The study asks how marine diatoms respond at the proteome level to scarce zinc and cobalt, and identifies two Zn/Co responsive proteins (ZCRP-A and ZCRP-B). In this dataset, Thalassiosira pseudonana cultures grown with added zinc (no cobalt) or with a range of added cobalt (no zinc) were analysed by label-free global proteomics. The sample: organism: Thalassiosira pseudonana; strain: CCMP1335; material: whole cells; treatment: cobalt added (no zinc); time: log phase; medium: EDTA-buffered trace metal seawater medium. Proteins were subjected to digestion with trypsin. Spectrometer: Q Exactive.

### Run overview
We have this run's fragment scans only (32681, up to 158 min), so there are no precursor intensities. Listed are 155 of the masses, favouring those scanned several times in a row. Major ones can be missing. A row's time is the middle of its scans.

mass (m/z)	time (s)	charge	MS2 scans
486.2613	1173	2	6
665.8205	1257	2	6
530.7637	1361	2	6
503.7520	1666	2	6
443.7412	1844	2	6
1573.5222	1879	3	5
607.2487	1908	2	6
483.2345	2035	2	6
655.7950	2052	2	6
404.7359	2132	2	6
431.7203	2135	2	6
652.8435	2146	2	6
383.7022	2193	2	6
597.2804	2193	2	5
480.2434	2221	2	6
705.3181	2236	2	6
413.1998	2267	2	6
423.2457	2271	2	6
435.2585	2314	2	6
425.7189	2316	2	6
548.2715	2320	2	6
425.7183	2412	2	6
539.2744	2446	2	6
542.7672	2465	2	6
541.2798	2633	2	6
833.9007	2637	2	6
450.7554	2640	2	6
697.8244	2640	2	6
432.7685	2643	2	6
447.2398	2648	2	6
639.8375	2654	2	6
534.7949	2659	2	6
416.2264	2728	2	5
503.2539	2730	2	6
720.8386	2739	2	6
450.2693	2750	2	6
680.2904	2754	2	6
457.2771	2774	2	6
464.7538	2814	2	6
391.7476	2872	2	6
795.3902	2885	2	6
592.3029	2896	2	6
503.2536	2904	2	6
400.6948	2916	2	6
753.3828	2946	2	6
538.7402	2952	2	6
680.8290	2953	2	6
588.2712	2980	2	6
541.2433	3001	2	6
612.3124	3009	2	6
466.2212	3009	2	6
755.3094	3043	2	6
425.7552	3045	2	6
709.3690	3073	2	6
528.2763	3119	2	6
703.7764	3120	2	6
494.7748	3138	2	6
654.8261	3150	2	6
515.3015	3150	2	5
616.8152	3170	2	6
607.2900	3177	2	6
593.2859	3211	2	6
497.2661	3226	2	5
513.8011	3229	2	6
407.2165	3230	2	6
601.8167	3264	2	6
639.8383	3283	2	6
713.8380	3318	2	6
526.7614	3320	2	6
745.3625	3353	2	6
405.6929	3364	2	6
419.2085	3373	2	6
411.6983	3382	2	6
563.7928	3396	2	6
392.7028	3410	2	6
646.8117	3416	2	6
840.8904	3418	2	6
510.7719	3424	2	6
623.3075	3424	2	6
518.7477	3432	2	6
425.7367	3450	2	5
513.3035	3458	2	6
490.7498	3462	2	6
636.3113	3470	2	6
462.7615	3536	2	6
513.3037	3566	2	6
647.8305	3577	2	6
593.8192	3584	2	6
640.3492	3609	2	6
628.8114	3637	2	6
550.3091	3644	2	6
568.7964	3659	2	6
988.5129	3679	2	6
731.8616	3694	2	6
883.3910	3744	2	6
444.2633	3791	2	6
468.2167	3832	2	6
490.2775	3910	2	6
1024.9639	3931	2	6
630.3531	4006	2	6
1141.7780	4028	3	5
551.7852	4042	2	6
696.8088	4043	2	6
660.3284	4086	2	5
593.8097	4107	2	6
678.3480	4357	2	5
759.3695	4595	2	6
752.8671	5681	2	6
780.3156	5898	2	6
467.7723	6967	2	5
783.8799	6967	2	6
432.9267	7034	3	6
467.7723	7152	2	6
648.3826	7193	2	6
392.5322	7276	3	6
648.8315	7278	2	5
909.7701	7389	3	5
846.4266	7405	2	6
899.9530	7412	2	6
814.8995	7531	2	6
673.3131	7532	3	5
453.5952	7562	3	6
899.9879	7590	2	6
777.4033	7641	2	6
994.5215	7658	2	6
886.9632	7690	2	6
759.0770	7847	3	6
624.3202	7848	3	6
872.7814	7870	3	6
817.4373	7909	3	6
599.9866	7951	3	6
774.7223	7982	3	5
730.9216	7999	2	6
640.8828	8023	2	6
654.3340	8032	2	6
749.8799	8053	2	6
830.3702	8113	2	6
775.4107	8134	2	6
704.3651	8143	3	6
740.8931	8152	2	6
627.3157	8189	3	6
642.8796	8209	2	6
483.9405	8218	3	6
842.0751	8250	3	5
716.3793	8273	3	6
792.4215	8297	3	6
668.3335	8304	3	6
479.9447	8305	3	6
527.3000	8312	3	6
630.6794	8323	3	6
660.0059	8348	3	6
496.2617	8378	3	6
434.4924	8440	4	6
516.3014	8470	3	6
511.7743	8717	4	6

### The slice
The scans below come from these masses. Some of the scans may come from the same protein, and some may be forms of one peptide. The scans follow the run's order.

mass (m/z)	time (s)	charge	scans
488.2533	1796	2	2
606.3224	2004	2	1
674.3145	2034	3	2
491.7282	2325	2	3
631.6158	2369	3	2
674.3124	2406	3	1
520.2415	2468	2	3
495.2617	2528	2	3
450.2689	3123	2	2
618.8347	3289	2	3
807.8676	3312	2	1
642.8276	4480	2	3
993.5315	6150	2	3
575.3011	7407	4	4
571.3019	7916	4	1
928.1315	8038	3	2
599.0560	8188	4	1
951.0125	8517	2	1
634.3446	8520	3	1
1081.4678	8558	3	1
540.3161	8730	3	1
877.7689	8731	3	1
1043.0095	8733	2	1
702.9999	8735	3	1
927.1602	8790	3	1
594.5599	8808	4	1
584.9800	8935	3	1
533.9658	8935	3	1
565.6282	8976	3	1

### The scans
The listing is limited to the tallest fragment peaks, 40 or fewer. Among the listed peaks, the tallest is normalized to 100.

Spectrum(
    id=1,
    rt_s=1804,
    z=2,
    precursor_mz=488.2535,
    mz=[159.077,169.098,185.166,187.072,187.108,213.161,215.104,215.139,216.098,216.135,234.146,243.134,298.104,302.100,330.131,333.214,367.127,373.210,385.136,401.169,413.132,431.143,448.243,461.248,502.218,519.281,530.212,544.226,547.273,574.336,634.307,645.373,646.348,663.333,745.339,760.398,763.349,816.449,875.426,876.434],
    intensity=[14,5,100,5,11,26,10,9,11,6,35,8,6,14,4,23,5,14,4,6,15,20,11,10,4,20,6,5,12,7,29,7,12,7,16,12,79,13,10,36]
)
Best candidate: VLEDADVSK (99%)
Matched peaks: 234.15 = y2, 333.21 = y3, 448.24 = y4, 519.28 = y5, 634.31 = y6, 763.35 = y7, 876.43 = y8, 213.16 = b2, 216.14 = y2-H2O, 745.34 = y7-H2O, 185.17 = a2, 159.08 = internal-DA-CO, 169.10 = internal-VS-H2O, 187.07 = internal-DA, 187.11 = internal-VS, 215.10 = internal-DV, 215.14 = internal-LE-CO, 243.13 = internal-LE, 302.10 = internal-DAD, 401.17 = internal-DADV, 431.14 = internal-EDAD

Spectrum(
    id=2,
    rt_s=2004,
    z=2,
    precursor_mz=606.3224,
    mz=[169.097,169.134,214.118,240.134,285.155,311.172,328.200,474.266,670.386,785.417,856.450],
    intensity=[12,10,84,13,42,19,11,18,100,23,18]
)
Best candidate: AAAAAADPVNNVK (99%)
Matched peaks: 474.27 = y4, 670.39 = y6, 785.42 = y7, 856.45 = y8, 214.12 = b3, 285.16 = b4, 311.17 = internal-PVN

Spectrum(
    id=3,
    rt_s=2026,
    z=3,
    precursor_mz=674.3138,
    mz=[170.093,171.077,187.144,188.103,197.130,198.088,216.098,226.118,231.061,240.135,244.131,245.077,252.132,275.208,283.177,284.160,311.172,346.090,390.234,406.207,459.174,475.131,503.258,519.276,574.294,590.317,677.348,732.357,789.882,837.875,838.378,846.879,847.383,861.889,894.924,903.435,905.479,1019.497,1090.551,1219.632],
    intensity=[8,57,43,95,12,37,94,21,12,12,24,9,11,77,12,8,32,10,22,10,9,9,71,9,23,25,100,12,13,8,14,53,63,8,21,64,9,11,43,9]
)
Best candidate: NTLDDDEKADNISAEDKK (99%)
Matched peaks: 275.21 = y2, 390.23 = y3, 519.28 = y4, 590.32 = y5, 677.35 = y6, 1019.50 = y9, 1090.55 = y10, 846.88 = y15++, 903.44 = y16++, 216.10 = b2, 837.88 = y15-H2O++, 838.38 = y15-NH3++, 894.92 = y16-NH3++, 198.09 = b2-H2O, 311.17 = b3-H2O, 188.10 = a2, 231.06 = internal-DD, 244.13 = internal-DK, 245.08 = internal-DE, 346.09 = internal-DDD, 459.17 = internal-LDDD, 475.13 = internal-DDDE, 847.38 = y15++ 13C

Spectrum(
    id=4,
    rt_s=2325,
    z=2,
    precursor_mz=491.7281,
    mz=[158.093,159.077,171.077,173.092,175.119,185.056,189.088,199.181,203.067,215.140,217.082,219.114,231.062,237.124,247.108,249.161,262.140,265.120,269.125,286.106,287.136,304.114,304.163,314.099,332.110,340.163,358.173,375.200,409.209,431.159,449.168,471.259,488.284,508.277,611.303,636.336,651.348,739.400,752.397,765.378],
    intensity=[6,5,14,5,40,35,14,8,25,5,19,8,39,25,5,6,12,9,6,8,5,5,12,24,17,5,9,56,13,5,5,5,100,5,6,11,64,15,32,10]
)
Best candidate: TDEGAVFDK selected as M+1 (80%)
Matched peaks: 262.14 = y2, 409.21 = y3, 508.28 = y4, 636.34 = y6, 765.38 = y7, 217.08 = b2, 189.09 = a2

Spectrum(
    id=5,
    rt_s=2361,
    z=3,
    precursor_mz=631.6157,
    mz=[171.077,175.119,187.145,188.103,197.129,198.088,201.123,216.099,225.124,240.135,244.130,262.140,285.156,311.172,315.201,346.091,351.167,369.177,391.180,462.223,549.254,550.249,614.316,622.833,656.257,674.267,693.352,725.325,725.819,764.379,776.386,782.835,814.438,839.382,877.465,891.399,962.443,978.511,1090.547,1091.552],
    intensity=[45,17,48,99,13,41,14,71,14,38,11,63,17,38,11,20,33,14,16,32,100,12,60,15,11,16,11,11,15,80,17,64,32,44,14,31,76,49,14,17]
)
Against scan 3, this peptide measures about 128.09 Da lighter. Shared peaks include scan 3's b2. Shifted by that mass: scan 3's y3 to 262.14 (y2 here), y4 to 391.18 (y3 here), y5 to 462.22 (y4 here), y6 to 549.25 (y5 here), y9 to 891.40 (y8 here).
Best candidate: NTLDDDEKADNISAEDK (99%)
Matched peaks: 262.14 = y2, 391.18 = y3, 462.22 = y4, 549.25 = y5, 776.39 = y7, 891.40 = y8, 962.44 = y9, 1090.55 = y10, 725.33 = y13++, 782.84 = y14++, 839.38 = y15++, 216.10 = b2, 674.27 = b6, 244.13 = y2-H2O, 198.09 = b2-H2O, 311.17 = b3-H2O, 656.26 = b6-H2O, 188.10 = a2, 201.12 = internal-IS, 346.09 = internal-DDD, 1091.55 = y10 13C

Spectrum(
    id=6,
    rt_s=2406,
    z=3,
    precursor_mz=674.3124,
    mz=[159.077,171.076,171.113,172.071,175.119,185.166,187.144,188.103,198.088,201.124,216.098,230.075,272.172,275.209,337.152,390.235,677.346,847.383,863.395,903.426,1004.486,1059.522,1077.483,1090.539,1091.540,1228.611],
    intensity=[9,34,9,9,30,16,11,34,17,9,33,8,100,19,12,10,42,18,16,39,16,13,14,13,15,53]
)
Same precursor as scan 3, but 6 min later. The peaks in common include scan 3's b2, y2, y3, y6, y10 and y16++.
Best candidate: NTLDDDEKADNISAEDKK (90%)
Matched peaks: 275.21 = y2, 390.24 = y3, 677.35 = y6, 1090.54 = y10, 903.43 = y16++, 216.10 = b2, 198.09 = b2-H2O, 188.10 = a2, 1091.54 = y10 13C

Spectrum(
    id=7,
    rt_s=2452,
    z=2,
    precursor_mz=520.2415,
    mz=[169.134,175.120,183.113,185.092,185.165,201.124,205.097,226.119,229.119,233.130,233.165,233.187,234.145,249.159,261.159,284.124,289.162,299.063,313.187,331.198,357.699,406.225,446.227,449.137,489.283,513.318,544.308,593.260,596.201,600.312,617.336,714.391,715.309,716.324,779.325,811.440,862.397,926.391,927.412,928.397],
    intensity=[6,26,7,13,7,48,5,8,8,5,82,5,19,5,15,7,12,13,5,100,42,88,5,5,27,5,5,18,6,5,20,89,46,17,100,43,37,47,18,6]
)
Best candidate: IFGEM(+15.99)DPSK (99%)
Matched peaks: 234.15 = y2, 331.20 = y3, 446.23 = y4, 593.26 = y5, 779.33 = y7, 926.39 = y8, 261.16 = b2, 313.19 = y3-H2O, 862.40 = y8-CH4SO, 233.17 = a2

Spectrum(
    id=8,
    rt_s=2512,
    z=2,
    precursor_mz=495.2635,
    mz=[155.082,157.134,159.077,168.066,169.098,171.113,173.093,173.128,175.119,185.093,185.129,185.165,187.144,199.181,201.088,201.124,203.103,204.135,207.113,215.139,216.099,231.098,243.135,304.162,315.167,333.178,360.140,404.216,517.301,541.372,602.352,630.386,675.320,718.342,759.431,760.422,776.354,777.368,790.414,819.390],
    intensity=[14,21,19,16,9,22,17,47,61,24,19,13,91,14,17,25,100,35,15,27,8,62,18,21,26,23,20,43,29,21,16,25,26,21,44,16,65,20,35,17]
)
Best candidate: TEELLAEGK (99%)
Matched peaks: 204.14 = y2, 333.18 = y3, 404.22 = y4, 517.30 = y5, 630.39 = y6, 759.43 = y7, 231.10 = b2, 360.14 = b3, 315.17 = y3-H2O, 203.10 = a2

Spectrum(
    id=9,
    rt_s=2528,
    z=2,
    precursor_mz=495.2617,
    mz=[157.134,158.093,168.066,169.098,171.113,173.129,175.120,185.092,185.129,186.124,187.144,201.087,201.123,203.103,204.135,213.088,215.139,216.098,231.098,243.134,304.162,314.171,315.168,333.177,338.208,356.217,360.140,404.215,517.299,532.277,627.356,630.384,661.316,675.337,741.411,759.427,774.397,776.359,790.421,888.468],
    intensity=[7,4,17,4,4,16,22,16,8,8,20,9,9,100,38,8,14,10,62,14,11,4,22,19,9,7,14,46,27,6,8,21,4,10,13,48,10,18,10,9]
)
Same precursor as scan 8 and at about the same time. Shared peaks include that scan's b2, b3, y2, y3, y4, y5, y6 and y7.
Best candidate: TEELLAEGK (99%)
Matched peaks: 204.14 = y2, 333.18 = y3, 404.22 = y4, 517.30 = y5, 630.38 = y6, 759.43 = y7, 888.47 = y8, 231.10 = b2, 360.14 = b3, 186.12 = y2-H2O, 315.17 = y3-H2O, 741.41 = y7-H2O, 213.09 = b2-H2O, 203.10 = a2, 157.13 = internal-LA-CO, 185.13 = internal-LA, 201.09 = internal-AE, 215.14 = internal-EL-CO, 243.13 = internal-EL, 314.17 = internal-LAE, 338.21 = internal-ELL-H2O, 356.22 = internal-ELL

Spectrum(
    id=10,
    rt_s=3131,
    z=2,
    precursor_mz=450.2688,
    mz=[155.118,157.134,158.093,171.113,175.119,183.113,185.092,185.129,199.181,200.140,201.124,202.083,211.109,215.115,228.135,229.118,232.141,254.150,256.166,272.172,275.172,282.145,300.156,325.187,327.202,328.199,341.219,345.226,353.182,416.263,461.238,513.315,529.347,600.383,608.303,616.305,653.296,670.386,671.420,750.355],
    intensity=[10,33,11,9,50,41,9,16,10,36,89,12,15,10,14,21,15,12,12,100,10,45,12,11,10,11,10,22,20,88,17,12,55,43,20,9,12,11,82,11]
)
Best candidate: EVAAIAIGR (99%)
Matched peaks: 175.12 = y1, 232.14 = y2, 345.23 = y3, 416.26 = y4, 529.35 = y5, 600.38 = y6, 671.42 = y7, 229.12 = b2, 300.16 = b3, 158.09 = y1-NH3, 215.12 = y2-NH3, 328.20 = y3-NH3, 211.11 = b2-H2O, 282.15 = b3-H2O, 353.18 = b4-H2O, 201.12 = a2, 157.13 = internal-AI-CO, 171.11 = internal-VA, 185.13 = internal-AI, 256.17 = internal-AAI, 327.20 = internal-AAIA

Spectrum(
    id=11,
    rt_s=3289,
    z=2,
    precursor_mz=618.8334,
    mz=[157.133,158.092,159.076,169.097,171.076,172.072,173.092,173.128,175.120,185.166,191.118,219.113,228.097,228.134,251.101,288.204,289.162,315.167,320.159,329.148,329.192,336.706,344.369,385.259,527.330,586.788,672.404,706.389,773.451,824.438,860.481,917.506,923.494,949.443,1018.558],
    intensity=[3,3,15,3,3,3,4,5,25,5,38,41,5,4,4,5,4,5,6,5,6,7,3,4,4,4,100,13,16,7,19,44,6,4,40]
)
Best candidate: FATGSTPTSVIR (99%)
Matched peaks: 175.12 = y1, 288.20 = y2, 672.40 = y6, 336.71 = y6++, 773.45 = y7, 860.48 = y8, 917.51 = y9, 1018.56 = y10, 219.11 = b2, 320.16 = b3, 158.09 = y1-NH3, 191.12 = a2, 159.08 = internal-TG, 173.09 = internal-AT

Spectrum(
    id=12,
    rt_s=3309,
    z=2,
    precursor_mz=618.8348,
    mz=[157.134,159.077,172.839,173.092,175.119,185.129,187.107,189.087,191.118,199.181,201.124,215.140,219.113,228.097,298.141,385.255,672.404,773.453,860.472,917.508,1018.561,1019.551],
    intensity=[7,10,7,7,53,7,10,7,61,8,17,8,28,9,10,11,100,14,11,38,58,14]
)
The same precursor as scan 11 and at about the same time. The peaks in common include that scan's b2, y1, y6, y7, y9 and y10.
Best candidate: FATGSTPTSVIR (99%)
Matched peaks: 175.12 = y1, 672.40 = y6, 773.45 = y7, 917.51 = y9, 1018.56 = y10, 219.11 = b2, 191.12 = a2, 159.08 = internal-TG, 173.09 = internal-AT, 187.11 = internal-SV, 189.09 = internal-ST

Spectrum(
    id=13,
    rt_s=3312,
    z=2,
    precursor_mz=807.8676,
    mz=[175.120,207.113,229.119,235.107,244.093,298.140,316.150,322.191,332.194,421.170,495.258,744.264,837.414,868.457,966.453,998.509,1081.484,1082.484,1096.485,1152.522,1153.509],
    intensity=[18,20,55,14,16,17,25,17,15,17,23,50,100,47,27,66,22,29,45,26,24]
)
Best candidate: IDSFADEPSSAYGQK (99%)
Matched peaks: 332.19 = y3, 495.26 = y4, 837.41 = y8, 966.45 = y9, 1081.48 = y10, 1152.52 = y11, 229.12 = b2, 316.15 = b3, 298.14 = b3-H2O, 207.11 = internal-SF-CO, 235.11 = internal-SF, 421.17 = internal-DSFA

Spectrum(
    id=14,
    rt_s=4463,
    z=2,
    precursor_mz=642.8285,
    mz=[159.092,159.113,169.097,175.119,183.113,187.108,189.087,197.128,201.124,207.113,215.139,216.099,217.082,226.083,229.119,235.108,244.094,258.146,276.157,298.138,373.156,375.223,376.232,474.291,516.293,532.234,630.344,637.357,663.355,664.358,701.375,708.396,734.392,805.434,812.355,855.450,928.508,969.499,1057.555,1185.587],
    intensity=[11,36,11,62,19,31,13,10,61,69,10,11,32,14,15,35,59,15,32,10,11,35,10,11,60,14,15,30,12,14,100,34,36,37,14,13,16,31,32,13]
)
Best candidate: VSENFAYVVEK (99%)
Matched peaks: 276.16 = y2, 375.22 = y3, 474.29 = y4, 637.36 = y5, 708.40 = y6, 855.45 = y7, 969.50 = y8, 1185.59 = y10, 187.11 = b2, 258.15 = y2-H2O, 169.10 = b2-H2O, 298.14 = b3-H2O, 159.11 = a2

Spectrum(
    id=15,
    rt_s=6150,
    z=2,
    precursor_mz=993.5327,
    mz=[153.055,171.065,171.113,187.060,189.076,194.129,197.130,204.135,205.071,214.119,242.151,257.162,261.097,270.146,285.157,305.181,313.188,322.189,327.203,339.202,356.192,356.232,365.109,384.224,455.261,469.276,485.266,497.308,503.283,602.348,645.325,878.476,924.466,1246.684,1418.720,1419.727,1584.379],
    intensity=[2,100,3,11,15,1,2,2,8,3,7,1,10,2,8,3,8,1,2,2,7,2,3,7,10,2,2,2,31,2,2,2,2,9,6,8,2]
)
Best candidate: not identified

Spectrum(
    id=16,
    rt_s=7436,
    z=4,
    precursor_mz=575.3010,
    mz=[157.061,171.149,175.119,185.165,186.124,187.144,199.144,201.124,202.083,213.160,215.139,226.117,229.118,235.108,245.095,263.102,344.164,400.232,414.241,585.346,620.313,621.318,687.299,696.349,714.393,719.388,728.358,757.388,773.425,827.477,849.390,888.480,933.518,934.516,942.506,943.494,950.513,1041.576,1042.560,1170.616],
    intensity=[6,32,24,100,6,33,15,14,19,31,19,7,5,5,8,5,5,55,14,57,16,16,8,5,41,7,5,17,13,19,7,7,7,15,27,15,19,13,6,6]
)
Best candidate: IVSNENKPM(+15.99)VEVDIEGKPQR (99%)
Matched peaks: 175.12 = y1, 400.23 = y3, 585.35 = y5, 714.39 = y6, 827.48 = y7, 942.51 = y8, 1041.58 = y9, 1170.62 = y10, 757.39 = y13++, 213.16 = b2, 414.24 = b4, 620.31 = b11-H2O++, 185.17 = a2, 186.12 = internal-GK, 201.12 = internal-VE-CO, 202.08 = internal-SN, 226.12 = internal-PQ, 229.12 = internal-VE, 245.10 = internal-PM(+15.99), 344.16 = internal-PM(+15.99)V

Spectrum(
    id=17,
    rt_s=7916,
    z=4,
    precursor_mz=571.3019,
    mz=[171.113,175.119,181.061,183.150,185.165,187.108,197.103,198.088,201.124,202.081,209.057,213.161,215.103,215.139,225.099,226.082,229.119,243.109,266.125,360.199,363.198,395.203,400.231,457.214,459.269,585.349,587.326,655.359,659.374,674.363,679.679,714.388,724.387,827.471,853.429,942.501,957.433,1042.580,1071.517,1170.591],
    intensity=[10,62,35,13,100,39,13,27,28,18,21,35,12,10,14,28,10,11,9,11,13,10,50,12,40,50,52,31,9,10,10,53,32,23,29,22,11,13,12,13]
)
Relative to scan 16, this peptide measures about 16.00 Da lighter. The peaks in common include scan 16's b2, y1, y3, y5, y6, y7 and y8.
Best candidate: IVSNENKPMVEVDIEGKPQR (90%)
Matched peaks: 175.12 = y1, 400.23 = y3, 585.35 = y5, 714.39 = y6, 827.47 = y7, 942.50 = y8, 213.16 = b2, 185.17 = a2, 187.11 = internal-VS, 201.12 = internal-VE-CO, 202.08 = internal-SN, 215.10 = internal-VD, 229.12 = internal-VE, 457.21 = internal-PMVE

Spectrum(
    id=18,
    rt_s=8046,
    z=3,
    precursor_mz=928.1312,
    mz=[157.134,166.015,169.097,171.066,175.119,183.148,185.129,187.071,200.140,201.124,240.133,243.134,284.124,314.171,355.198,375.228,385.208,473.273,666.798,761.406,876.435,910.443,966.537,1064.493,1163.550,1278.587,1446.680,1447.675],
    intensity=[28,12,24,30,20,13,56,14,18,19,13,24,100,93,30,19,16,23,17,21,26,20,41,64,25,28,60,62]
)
Best candidate: IAEIAKPGDAIADAPADVGMDSVAELDK (90%)
Matched peaks: 375.23 = y3, 761.41 = y7, 876.44 = y8, 1064.49 = y10, 1163.55 = y11, 1278.59 = y12, 1446.68 = y14, 185.13 = b2, 314.17 = b3, 966.54 = b10, 666.80 = y13-NH3++, 157.13 = a2, 169.10 = internal-AP, 187.07 = internal-DA, 200.14 = internal-AK, 240.13 = internal-APA, 243.13 = internal-EI, 284.12 = internal-DAP, 385.21 = internal-AEIA, 1447.68 = y14 13C

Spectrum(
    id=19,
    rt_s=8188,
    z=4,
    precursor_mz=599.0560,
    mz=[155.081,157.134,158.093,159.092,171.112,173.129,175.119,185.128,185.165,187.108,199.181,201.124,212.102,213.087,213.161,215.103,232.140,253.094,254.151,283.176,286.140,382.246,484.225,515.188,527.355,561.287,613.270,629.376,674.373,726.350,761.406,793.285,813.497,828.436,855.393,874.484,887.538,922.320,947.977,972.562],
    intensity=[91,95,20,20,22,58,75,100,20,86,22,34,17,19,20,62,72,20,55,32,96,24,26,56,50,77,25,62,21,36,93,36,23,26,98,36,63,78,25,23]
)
Best candidate: LAVDVPGVKPDAM(+15.99)QVELEHDGR selected as M+2 (55%); or LAVDVP(+15.99)GVKPDAMQVELEHDGR selected as M+2 (30%)
Localization is not certain.
Matched peaks (top candidate): 175.12 = y1, 232.14 = y2, 484.23 = y4, 613.27 = y5, 726.35 = y6, 855.39 = y7, 185.13 = b2, 158.09 = y1-NH3, 157.13 = a2, 254.15 = internal-VPG, 286.14 = internal-AVD, 382.25 = internal-PGVK

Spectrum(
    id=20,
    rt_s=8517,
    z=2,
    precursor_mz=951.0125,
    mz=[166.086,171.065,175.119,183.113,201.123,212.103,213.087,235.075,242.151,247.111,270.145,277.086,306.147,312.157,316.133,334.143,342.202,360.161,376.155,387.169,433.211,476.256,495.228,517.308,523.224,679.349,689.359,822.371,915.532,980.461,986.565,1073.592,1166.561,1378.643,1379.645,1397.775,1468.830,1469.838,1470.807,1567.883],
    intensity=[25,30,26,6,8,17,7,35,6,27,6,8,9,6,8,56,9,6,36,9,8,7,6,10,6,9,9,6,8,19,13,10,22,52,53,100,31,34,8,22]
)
Best candidate: M(+15.99)SVVAPNLSALIGDTVAAR (99%)
Matched peaks: 175.12 = y1, 517.31 = y5, 689.36 = y7, 915.53 = y9, 986.57 = y10, 1073.59 = y11, 1397.78 = y14, 1567.88 = y16, 235.08 = b2, 334.14 = b3, 433.21 = b4, 270.15 = b3-CH4SO, 316.13 = b3-H2O, 306.15 = a3, 183.11 = internal-LS-H2O, 201.12 = internal-LS, 212.10 = internal-PN, 242.15 = internal-VAA

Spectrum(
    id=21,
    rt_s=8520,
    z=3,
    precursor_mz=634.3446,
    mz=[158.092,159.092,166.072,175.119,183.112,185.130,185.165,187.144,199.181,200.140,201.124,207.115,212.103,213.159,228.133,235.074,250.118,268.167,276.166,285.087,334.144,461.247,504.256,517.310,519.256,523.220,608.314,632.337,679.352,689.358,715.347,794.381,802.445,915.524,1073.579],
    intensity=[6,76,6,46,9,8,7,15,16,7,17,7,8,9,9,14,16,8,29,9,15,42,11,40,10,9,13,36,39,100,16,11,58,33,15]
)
Same neutral mass as scan 20, in a different charge state and at about the same time. The peaks in common include scan 20's b2, b3, y1, y5, y7 and y9.
Best candidate: M(+15.99)SVVAPNLSALIGDTVAAR (99%)
Matched peaks: 175.12 = y1, 517.31 = y5, 632.34 = y6, 689.36 = y7, 802.45 = y8, 915.52 = y9, 235.07 = b2, 334.14 = b3, 504.26 = b5, 715.35 = b7, 158.09 = y1-NH3, 183.11 = internal-LS-H2O, 185.13 = internal-AL, 200.14 = internal-NL-CO, 201.12 = internal-LS, 212.10 = internal-PN, 228.13 = internal-NL, 268.17 = internal-VAP

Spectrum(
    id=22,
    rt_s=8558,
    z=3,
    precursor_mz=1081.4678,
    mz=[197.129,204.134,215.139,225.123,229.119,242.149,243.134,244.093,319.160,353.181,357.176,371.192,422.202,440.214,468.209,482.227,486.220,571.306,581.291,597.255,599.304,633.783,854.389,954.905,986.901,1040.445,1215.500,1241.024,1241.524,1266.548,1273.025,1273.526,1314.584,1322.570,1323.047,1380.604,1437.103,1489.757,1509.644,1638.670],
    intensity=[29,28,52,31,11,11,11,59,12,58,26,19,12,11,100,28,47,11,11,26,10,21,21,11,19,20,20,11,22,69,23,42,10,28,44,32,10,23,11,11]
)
Best candidate: ELQDIVDETLDWM(+15.99)EENPEADKEDYDGK (99%)
Matched peaks: 204.13 = y2, 319.16 = y3, 482.23 = y4, 597.26 = y5, 854.39 = y7, 1040.45 = y9, 1266.55 = y11, 633.78 = y11++, 1380.60 = y12, 1509.64 = y13, 1638.67 = y14, 1215.50 = y20++, 1273.03 = y21++, 1322.57 = y22++, 243.13 = b2, 371.19 = b3, 486.22 = b4, 599.30 = b5, 225.12 = b2-H2O, 353.18 = b3-H2O, 468.21 = b4-H2O, 581.29 = b5-H2O, 1314.58 = b22-H2O++, 215.14 = a2, 571.31 = a5, 229.12 = internal-DI, 242.15 = internal-LQ, 244.09 = internal-QD, 357.18 = internal-LQD, 1273.53 = y21++ 13C

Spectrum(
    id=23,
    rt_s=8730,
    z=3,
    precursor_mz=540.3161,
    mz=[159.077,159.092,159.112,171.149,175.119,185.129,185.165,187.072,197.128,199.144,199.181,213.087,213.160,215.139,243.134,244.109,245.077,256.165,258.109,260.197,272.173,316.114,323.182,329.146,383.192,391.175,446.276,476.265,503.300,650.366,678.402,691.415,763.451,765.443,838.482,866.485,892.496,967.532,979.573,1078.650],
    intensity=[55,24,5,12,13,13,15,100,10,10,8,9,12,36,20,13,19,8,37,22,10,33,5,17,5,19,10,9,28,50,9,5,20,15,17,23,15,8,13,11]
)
Best candidate: DAAAIVVLTSHGVLPR (99%)
Matched peaks: 175.12 = y1, 272.17 = y2, 678.40 = y6, 765.44 = y7, 866.49 = y8, 979.57 = y9, 187.07 = b2, 258.11 = b3, 329.15 = b4, 159.08 = a2, 256.17 = internal-AAI

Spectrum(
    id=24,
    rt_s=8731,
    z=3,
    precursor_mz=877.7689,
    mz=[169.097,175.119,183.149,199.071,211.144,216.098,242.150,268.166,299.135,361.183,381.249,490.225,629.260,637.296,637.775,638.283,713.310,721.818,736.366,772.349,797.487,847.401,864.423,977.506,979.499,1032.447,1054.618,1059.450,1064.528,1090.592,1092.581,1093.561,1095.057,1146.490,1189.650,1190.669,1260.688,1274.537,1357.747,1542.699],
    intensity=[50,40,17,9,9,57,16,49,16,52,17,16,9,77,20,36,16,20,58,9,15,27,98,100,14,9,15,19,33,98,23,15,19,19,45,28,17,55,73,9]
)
Best candidate: SQTFSTHQDNQPAVLIQVFEGER (99%)
Matched peaks: 175.12 = y1, 361.18 = y3, 490.23 = y4, 637.30 = y5, 736.37 = y6, 864.42 = y7, 977.51 = y8, 1090.59 = y9, 1189.65 = y10, 1260.69 = y11, 1357.75 = y12, 216.10 = b2, 1032.45 = b9, 1146.49 = b10, 1274.54 = b11, 637.78 = b11++, 721.82 = b13++, 847.40 = y7-NH3, 199.07 = b2-NH3, 299.14 = b3-H2O, 629.26 = b11-NH3++, 713.31 = b13-NH3++, 169.10 = internal-PA, 242.15 = internal-IQ, 268.17 = internal-PAV, 381.25 = internal-PAVL

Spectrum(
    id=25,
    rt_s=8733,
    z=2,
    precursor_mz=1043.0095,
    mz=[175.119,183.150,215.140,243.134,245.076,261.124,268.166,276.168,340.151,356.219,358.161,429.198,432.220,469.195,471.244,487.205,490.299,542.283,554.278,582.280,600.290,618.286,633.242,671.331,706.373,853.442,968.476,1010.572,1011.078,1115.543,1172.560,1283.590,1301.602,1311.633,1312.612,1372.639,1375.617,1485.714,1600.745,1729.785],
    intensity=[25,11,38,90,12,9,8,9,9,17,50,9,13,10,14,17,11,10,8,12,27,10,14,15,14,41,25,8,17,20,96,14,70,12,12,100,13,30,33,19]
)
Best candidate: LEIEDLAEGFDFSETLTR (99%)
Matched peaks: 175.12 = y1, 276.17 = y2, 490.30 = y4, 706.37 = y6, 853.44 = y7, 968.48 = y8, 1115.54 = y9, 1172.56 = y10, 1301.60 = y11, 1372.64 = y12, 1485.71 = y13, 1600.75 = y14, 1729.79 = y15, 243.13 = b2, 356.22 = b3, 600.29 = b5, 1283.59 = y11-H2O, 582.28 = b5-H2O, 215.14 = a2, 245.08 = internal-ED, 340.15 = internal-IED-H2O, 358.16 = internal-IED, 429.20 = internal-EDLA, 471.24 = internal-IEDL, 487.21 = internal-EIED

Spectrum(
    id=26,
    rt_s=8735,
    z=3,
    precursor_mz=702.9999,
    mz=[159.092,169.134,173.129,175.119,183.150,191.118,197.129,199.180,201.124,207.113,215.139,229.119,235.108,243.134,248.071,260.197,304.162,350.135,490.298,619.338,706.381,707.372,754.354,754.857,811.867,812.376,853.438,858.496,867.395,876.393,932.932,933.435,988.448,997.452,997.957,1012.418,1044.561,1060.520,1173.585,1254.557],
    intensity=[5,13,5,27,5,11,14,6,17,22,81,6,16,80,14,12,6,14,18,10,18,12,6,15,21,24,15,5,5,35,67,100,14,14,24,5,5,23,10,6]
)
Relative to scan 25, this peptide measures about 21.97 Da heavier. Recurring here: that scan's b2, y1, y4, y6 and y7.
Best candidate: LEIEDLAEGFDFSETLTR with a sodium ion in place of a proton (+21.982 Da); the site is not settled (90%)
Matched peaks: 175.12 = y1, 490.30 = y4, 619.34 = y5, 706.38 = y6, 853.44 = y7, 754.35 = y13++, 811.87 = y14++, 876.39 = y15++, 932.93 = y16++, 997.45 = y17++, 243.13 = b2, 1254.56 = b11, 867.40 = y15-H2O++, 988.45 = y17-H2O++, 215.14 = a2, 201.12 = internal-DL-CO, 207.11 = internal-FS-CO, 229.12 = internal-DL, 235.11 = internal-FS, 350.14 = internal-DFS, 812.38 = y14++ 13C, 933.44 = y16++ 13C, 997.96 = y17++ 13C

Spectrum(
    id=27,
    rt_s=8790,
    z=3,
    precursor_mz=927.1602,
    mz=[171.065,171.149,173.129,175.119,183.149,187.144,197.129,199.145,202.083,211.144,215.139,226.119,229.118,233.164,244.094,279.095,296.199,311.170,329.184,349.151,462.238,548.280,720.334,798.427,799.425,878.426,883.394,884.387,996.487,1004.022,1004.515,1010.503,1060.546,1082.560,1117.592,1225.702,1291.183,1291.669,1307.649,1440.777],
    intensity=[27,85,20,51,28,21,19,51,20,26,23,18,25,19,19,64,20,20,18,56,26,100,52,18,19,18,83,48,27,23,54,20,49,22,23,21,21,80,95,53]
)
Best candidate: VVSNFIIQSLQDKPLTIYGDGSQTR (90%)
Matched peaks: 175.12 = y1, 548.28 = y5, 720.33 = y7, 883.39 = y8, 996.49 = y9, 1307.65 = y12, 1004.02 = y18++, 1060.55 = y19++, 1291.18 = y23++, 199.15 = b2, 171.15 = a2, 183.15 = internal-PL-CO, 187.14 = internal-LT-CO, 197.13 = internal-LT-H2O, 202.08 = internal-SN, 211.14 = internal-PL, 215.14 = internal-LT, 244.09 = internal-QD, 311.17 = internal-IQS-H2O, 329.18 = internal-IQS, 349.15 = internal-SNF, 462.24 = internal-SNFI, 1004.52 = y18++ 13C

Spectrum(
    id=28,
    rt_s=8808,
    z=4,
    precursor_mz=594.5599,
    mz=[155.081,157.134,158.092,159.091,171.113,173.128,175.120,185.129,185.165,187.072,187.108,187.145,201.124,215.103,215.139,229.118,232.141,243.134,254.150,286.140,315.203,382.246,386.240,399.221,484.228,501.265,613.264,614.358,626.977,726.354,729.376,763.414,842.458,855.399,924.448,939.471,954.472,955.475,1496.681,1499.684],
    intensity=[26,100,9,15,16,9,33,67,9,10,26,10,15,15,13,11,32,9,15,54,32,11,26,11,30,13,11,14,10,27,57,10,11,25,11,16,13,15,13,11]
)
Best candidate: LAVDVPGVKPDAMQVELEHDGR (90%)
Matched peaks: 175.12 = y1, 232.14 = y2, 484.23 = y4, 613.26 = y5, 726.35 = y6, 855.40 = y7, 954.47 = y8, 1496.68 = y13, 939.47 = y17++, 185.13 = b2, 399.22 = b4, 158.09 = y1-NH3, 157.13 = a2, 155.08 = internal-PG, 171.11 = internal-AV, 187.07 = internal-DA, 187.11 = internal-VD-CO, 201.12 = internal-VE-CO, 215.10 = internal-VD, 215.14 = internal-EL-CO, 229.12 = internal-VE, 243.13 = internal-EL, 254.15 = internal-VPG, 286.14 = internal-AVD, 382.25 = internal-PGVK, 955.48 = y8 13C

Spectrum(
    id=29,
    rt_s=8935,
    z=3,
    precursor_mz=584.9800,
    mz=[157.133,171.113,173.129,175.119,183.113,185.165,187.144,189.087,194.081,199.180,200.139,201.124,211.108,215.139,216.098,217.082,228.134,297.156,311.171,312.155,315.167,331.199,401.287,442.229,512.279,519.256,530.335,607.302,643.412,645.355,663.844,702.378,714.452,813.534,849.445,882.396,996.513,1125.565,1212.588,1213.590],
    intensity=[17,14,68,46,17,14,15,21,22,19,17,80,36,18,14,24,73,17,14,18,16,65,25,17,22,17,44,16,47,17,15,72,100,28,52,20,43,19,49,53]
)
Best candidate: VQSLISEFFGGKEPSK (99%)
Matched peaks: 331.20 = y3, 645.36 = y6, 702.38 = y7, 849.45 = y8, 996.51 = y9, 1125.57 = y10, 1212.59 = y11, 228.13 = b2, 315.17 = b3, 442.23 = y4-H2O, 211.11 = b2-NH3, 297.16 = b3-H2O, 200.14 = a2, 1213.59 = y11 13C

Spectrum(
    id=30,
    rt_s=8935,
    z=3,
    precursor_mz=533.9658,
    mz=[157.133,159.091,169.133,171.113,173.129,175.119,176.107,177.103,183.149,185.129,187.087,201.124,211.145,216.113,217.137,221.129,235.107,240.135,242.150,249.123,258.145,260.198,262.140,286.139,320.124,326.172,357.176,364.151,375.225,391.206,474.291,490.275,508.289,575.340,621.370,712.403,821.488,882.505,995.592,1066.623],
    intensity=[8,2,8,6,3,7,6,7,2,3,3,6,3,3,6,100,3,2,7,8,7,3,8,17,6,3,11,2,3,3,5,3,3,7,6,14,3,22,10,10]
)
Best candidate: TFDGIALGLHTVLDK (99%)
Matched peaks: 262.14 = y2, 375.23 = y3, 474.29 = y4, 575.34 = y5, 712.40 = y6, 882.51 = y8, 995.59 = y9, 1066.62 = y10, 249.12 = b2, 364.15 = b3, 221.13 = a2, 157.13 = internal-IA-CO, 171.11 = internal-GI, 173.13 = internal-TV-CO, 185.13 = internal-IA, 201.12 = internal-TV, 242.15 = internal-GIA, 286.14 = internal-DGI, 320.12 = internal-FDG, 357.18 = internal-DGIA

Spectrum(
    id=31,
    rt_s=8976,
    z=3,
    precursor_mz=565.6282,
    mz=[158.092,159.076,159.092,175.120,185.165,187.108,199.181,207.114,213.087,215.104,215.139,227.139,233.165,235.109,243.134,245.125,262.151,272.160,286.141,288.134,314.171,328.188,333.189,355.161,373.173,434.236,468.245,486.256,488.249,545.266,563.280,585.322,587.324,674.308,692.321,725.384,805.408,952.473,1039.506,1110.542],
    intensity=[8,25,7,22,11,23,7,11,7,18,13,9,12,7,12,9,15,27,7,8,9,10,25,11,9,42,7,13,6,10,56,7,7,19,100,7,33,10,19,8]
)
Best candidate: SALVDVASFIEETASR (99%)
Matched peaks: 175.12 = y1, 262.15 = y2, 333.19 = y3, 434.24 = y4, 563.28 = y5, 692.32 = y6, 805.41 = y7, 952.47 = y8, 1039.51 = y9, 1110.54 = y10, 159.08 = b2, 272.16 = b3, 486.26 = b5, 585.32 = b6, 158.09 = y1-NH3, 245.13 = y2-NH3, 545.27 = y5-H2O, 674.31 = y6-H2O, 468.25 = b5-H2O, 725.38 = b8-H2O, 187.11 = internal-VD-CO, 207.11 = internal-SF-CO, 215.10 = internal-VD, 215.14 = internal-IE-CO, 235.11 = internal-SF, 243.13 = internal-IE, 286.14 = internal-DVA, 314.17 = internal-VDV, 328.19 = internal-LVD, 373.17 = internal-DVAS

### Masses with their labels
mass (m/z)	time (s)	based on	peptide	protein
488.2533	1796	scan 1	VLEDADVSK	Heat shock protein/chaperone (B8BWB9)
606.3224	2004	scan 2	AAAAAADPVNNVK	Uncharacterized protein (B8BXJ7)
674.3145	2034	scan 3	NTLDDDEKADNISAEDKK	Heat shock protein/chaperone (B8BWB9)
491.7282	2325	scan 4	TDEGAVFDK selected as M+1 (uncertain)	LEU2, if the peptide is right
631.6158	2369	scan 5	NTLDDDEKADNISAEDK	Heat shock protein/chaperone (B8BWB9)
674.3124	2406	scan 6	NTLDDDEKADNISAEDKK	Heat shock protein/chaperone (B8BWB9)
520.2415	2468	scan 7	IFGEM(+15.99)DPSK	gapC3
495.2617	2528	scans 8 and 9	TEELLAEGK	Succinate dehydrogenase [ubiquinone] flavoprotein subunit, mitochondrial (B8CCT7)
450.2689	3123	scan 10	EVAAIAIGR	LEU2
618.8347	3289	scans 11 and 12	FATGSTPTSVIR	Succinate dehydrogenase [ubiquinone] flavoprotein subunit, mitochondrial (B8CCT7)
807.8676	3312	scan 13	IDSFADEPSSAYGQK	Nucleolar protein 56 (B8BS21)
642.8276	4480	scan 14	VSENFAYVVEK	Superoxide dismutase (B8BXP6)
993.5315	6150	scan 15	unknown	-
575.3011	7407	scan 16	IVSNENKPM(+15.99)VEVDIEGKPQR	Heat shock protein/chaperone (B8BWB9)
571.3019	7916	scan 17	IVSNENKPMVEVDIEGKPQR	Heat shock protein/chaperone (B8BWB9)
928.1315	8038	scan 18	IAEIAKPGDAIADAPADVGMDSVAELDK	Succinate dehydrogenase [ubiquinone] flavoprotein subunit, mitochondrial (B8CCT7)
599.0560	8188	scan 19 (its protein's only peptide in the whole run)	LAVDVPGVKPDAM(+15.99)QVELEHDGR selected as M+2 (site uncertain)	Heat shock protein (B8CD87) (rests on one peptide)
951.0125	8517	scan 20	M(+15.99)SVVAPNLSALIGDTVAAR	Nucleolar protein 56 (B8BS21)
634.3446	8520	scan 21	M(+15.99)SVVAPNLSALIGDTVAAR	Nucleolar protein 56 (B8BS21)
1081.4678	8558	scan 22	ELQDIVDETLDWM(+15.99)EENPEADKEDYDGK	Heat shock protein/chaperone (B8BWB9)
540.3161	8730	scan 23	DAAAIVVLTSHGVLPR	Pyruvate kinase (B8BVN3)
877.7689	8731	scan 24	SQTFSTHQDNQPAVLIQVFEGER	Heat shock protein/chaperone (B8BWB9)
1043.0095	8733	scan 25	LEIEDLAEGFDFSETLTR	Heat shock protein/chaperone (B8BWB9)
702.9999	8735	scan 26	LEIEDLAEGFDFSETLTR with a sodium ion in place of a proton (+21.982 Da) (unlocalised)	Heat shock protein/chaperone (B8BWB9)
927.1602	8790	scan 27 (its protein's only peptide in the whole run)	VVSNFIIQSLQDKPLTIYGDGSQTR	DGD1 (rests on one peptide)
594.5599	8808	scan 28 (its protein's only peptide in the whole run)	LAVDVPGVKPDAMQVELEHDGR	Heat shock protein (B8CD87) (rests on one peptide)
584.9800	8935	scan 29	VQSLISEFFGGKEPSK	Heat shock protein/chaperone (B8BWB9)
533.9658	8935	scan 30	TFDGIALGLHTVLDK	Uncharacterized protein (B8BXJ7)
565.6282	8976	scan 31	SALVDVASFIEETASR	LEU2

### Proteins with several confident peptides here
- Scans 1, 3, 5, 6, 16, 17, 22, 24, 25, 26 and 29: 8 peptides of Heat shock protein/chaperone (hsp70_4, B8BWB9, Thalassiosira pseudonana). These scans cover residues 108-127, 295-312, 333-341, 359-374, 438-460 and 564-608 of its 644 residues.
- Scans 2 and 30: 2 peptides of Uncharacterized protein (THAPSDRAFT_21710, B8BXJ7, Thalassiosira pseudonana). These scans cover residues 96-108 and 342-356 of its 399 residues.
- Scans 8, 9, 11, 12 and 18: 3 peptides of Succinate dehydrogenase [ubiquinone] flavoprotein subunit, mitochondrial (THAPSDRAFT_42475, B8CCT7, Thalassiosira pseudonana). These scans cover residues 461-488, 491-502 and 518-526 of its 637 residues.
- Scans 10 and 31: 2 peptides of 3-isopropylmalate dehydratase (LEU2, B8CEE0, Thalassiosira pseudonana). These scans cover residues 112-127 and 405-413 of its 806 residues. Scan 4 may belong here too.
- Scans 13, 20 and 21: 2 peptides of Nucleolar protein 56 (THAPSDRAFT_31516, B8BS21, Thalassiosira pseudonana). These scans cover residues 320-338 and 413-427 of its 530 residues.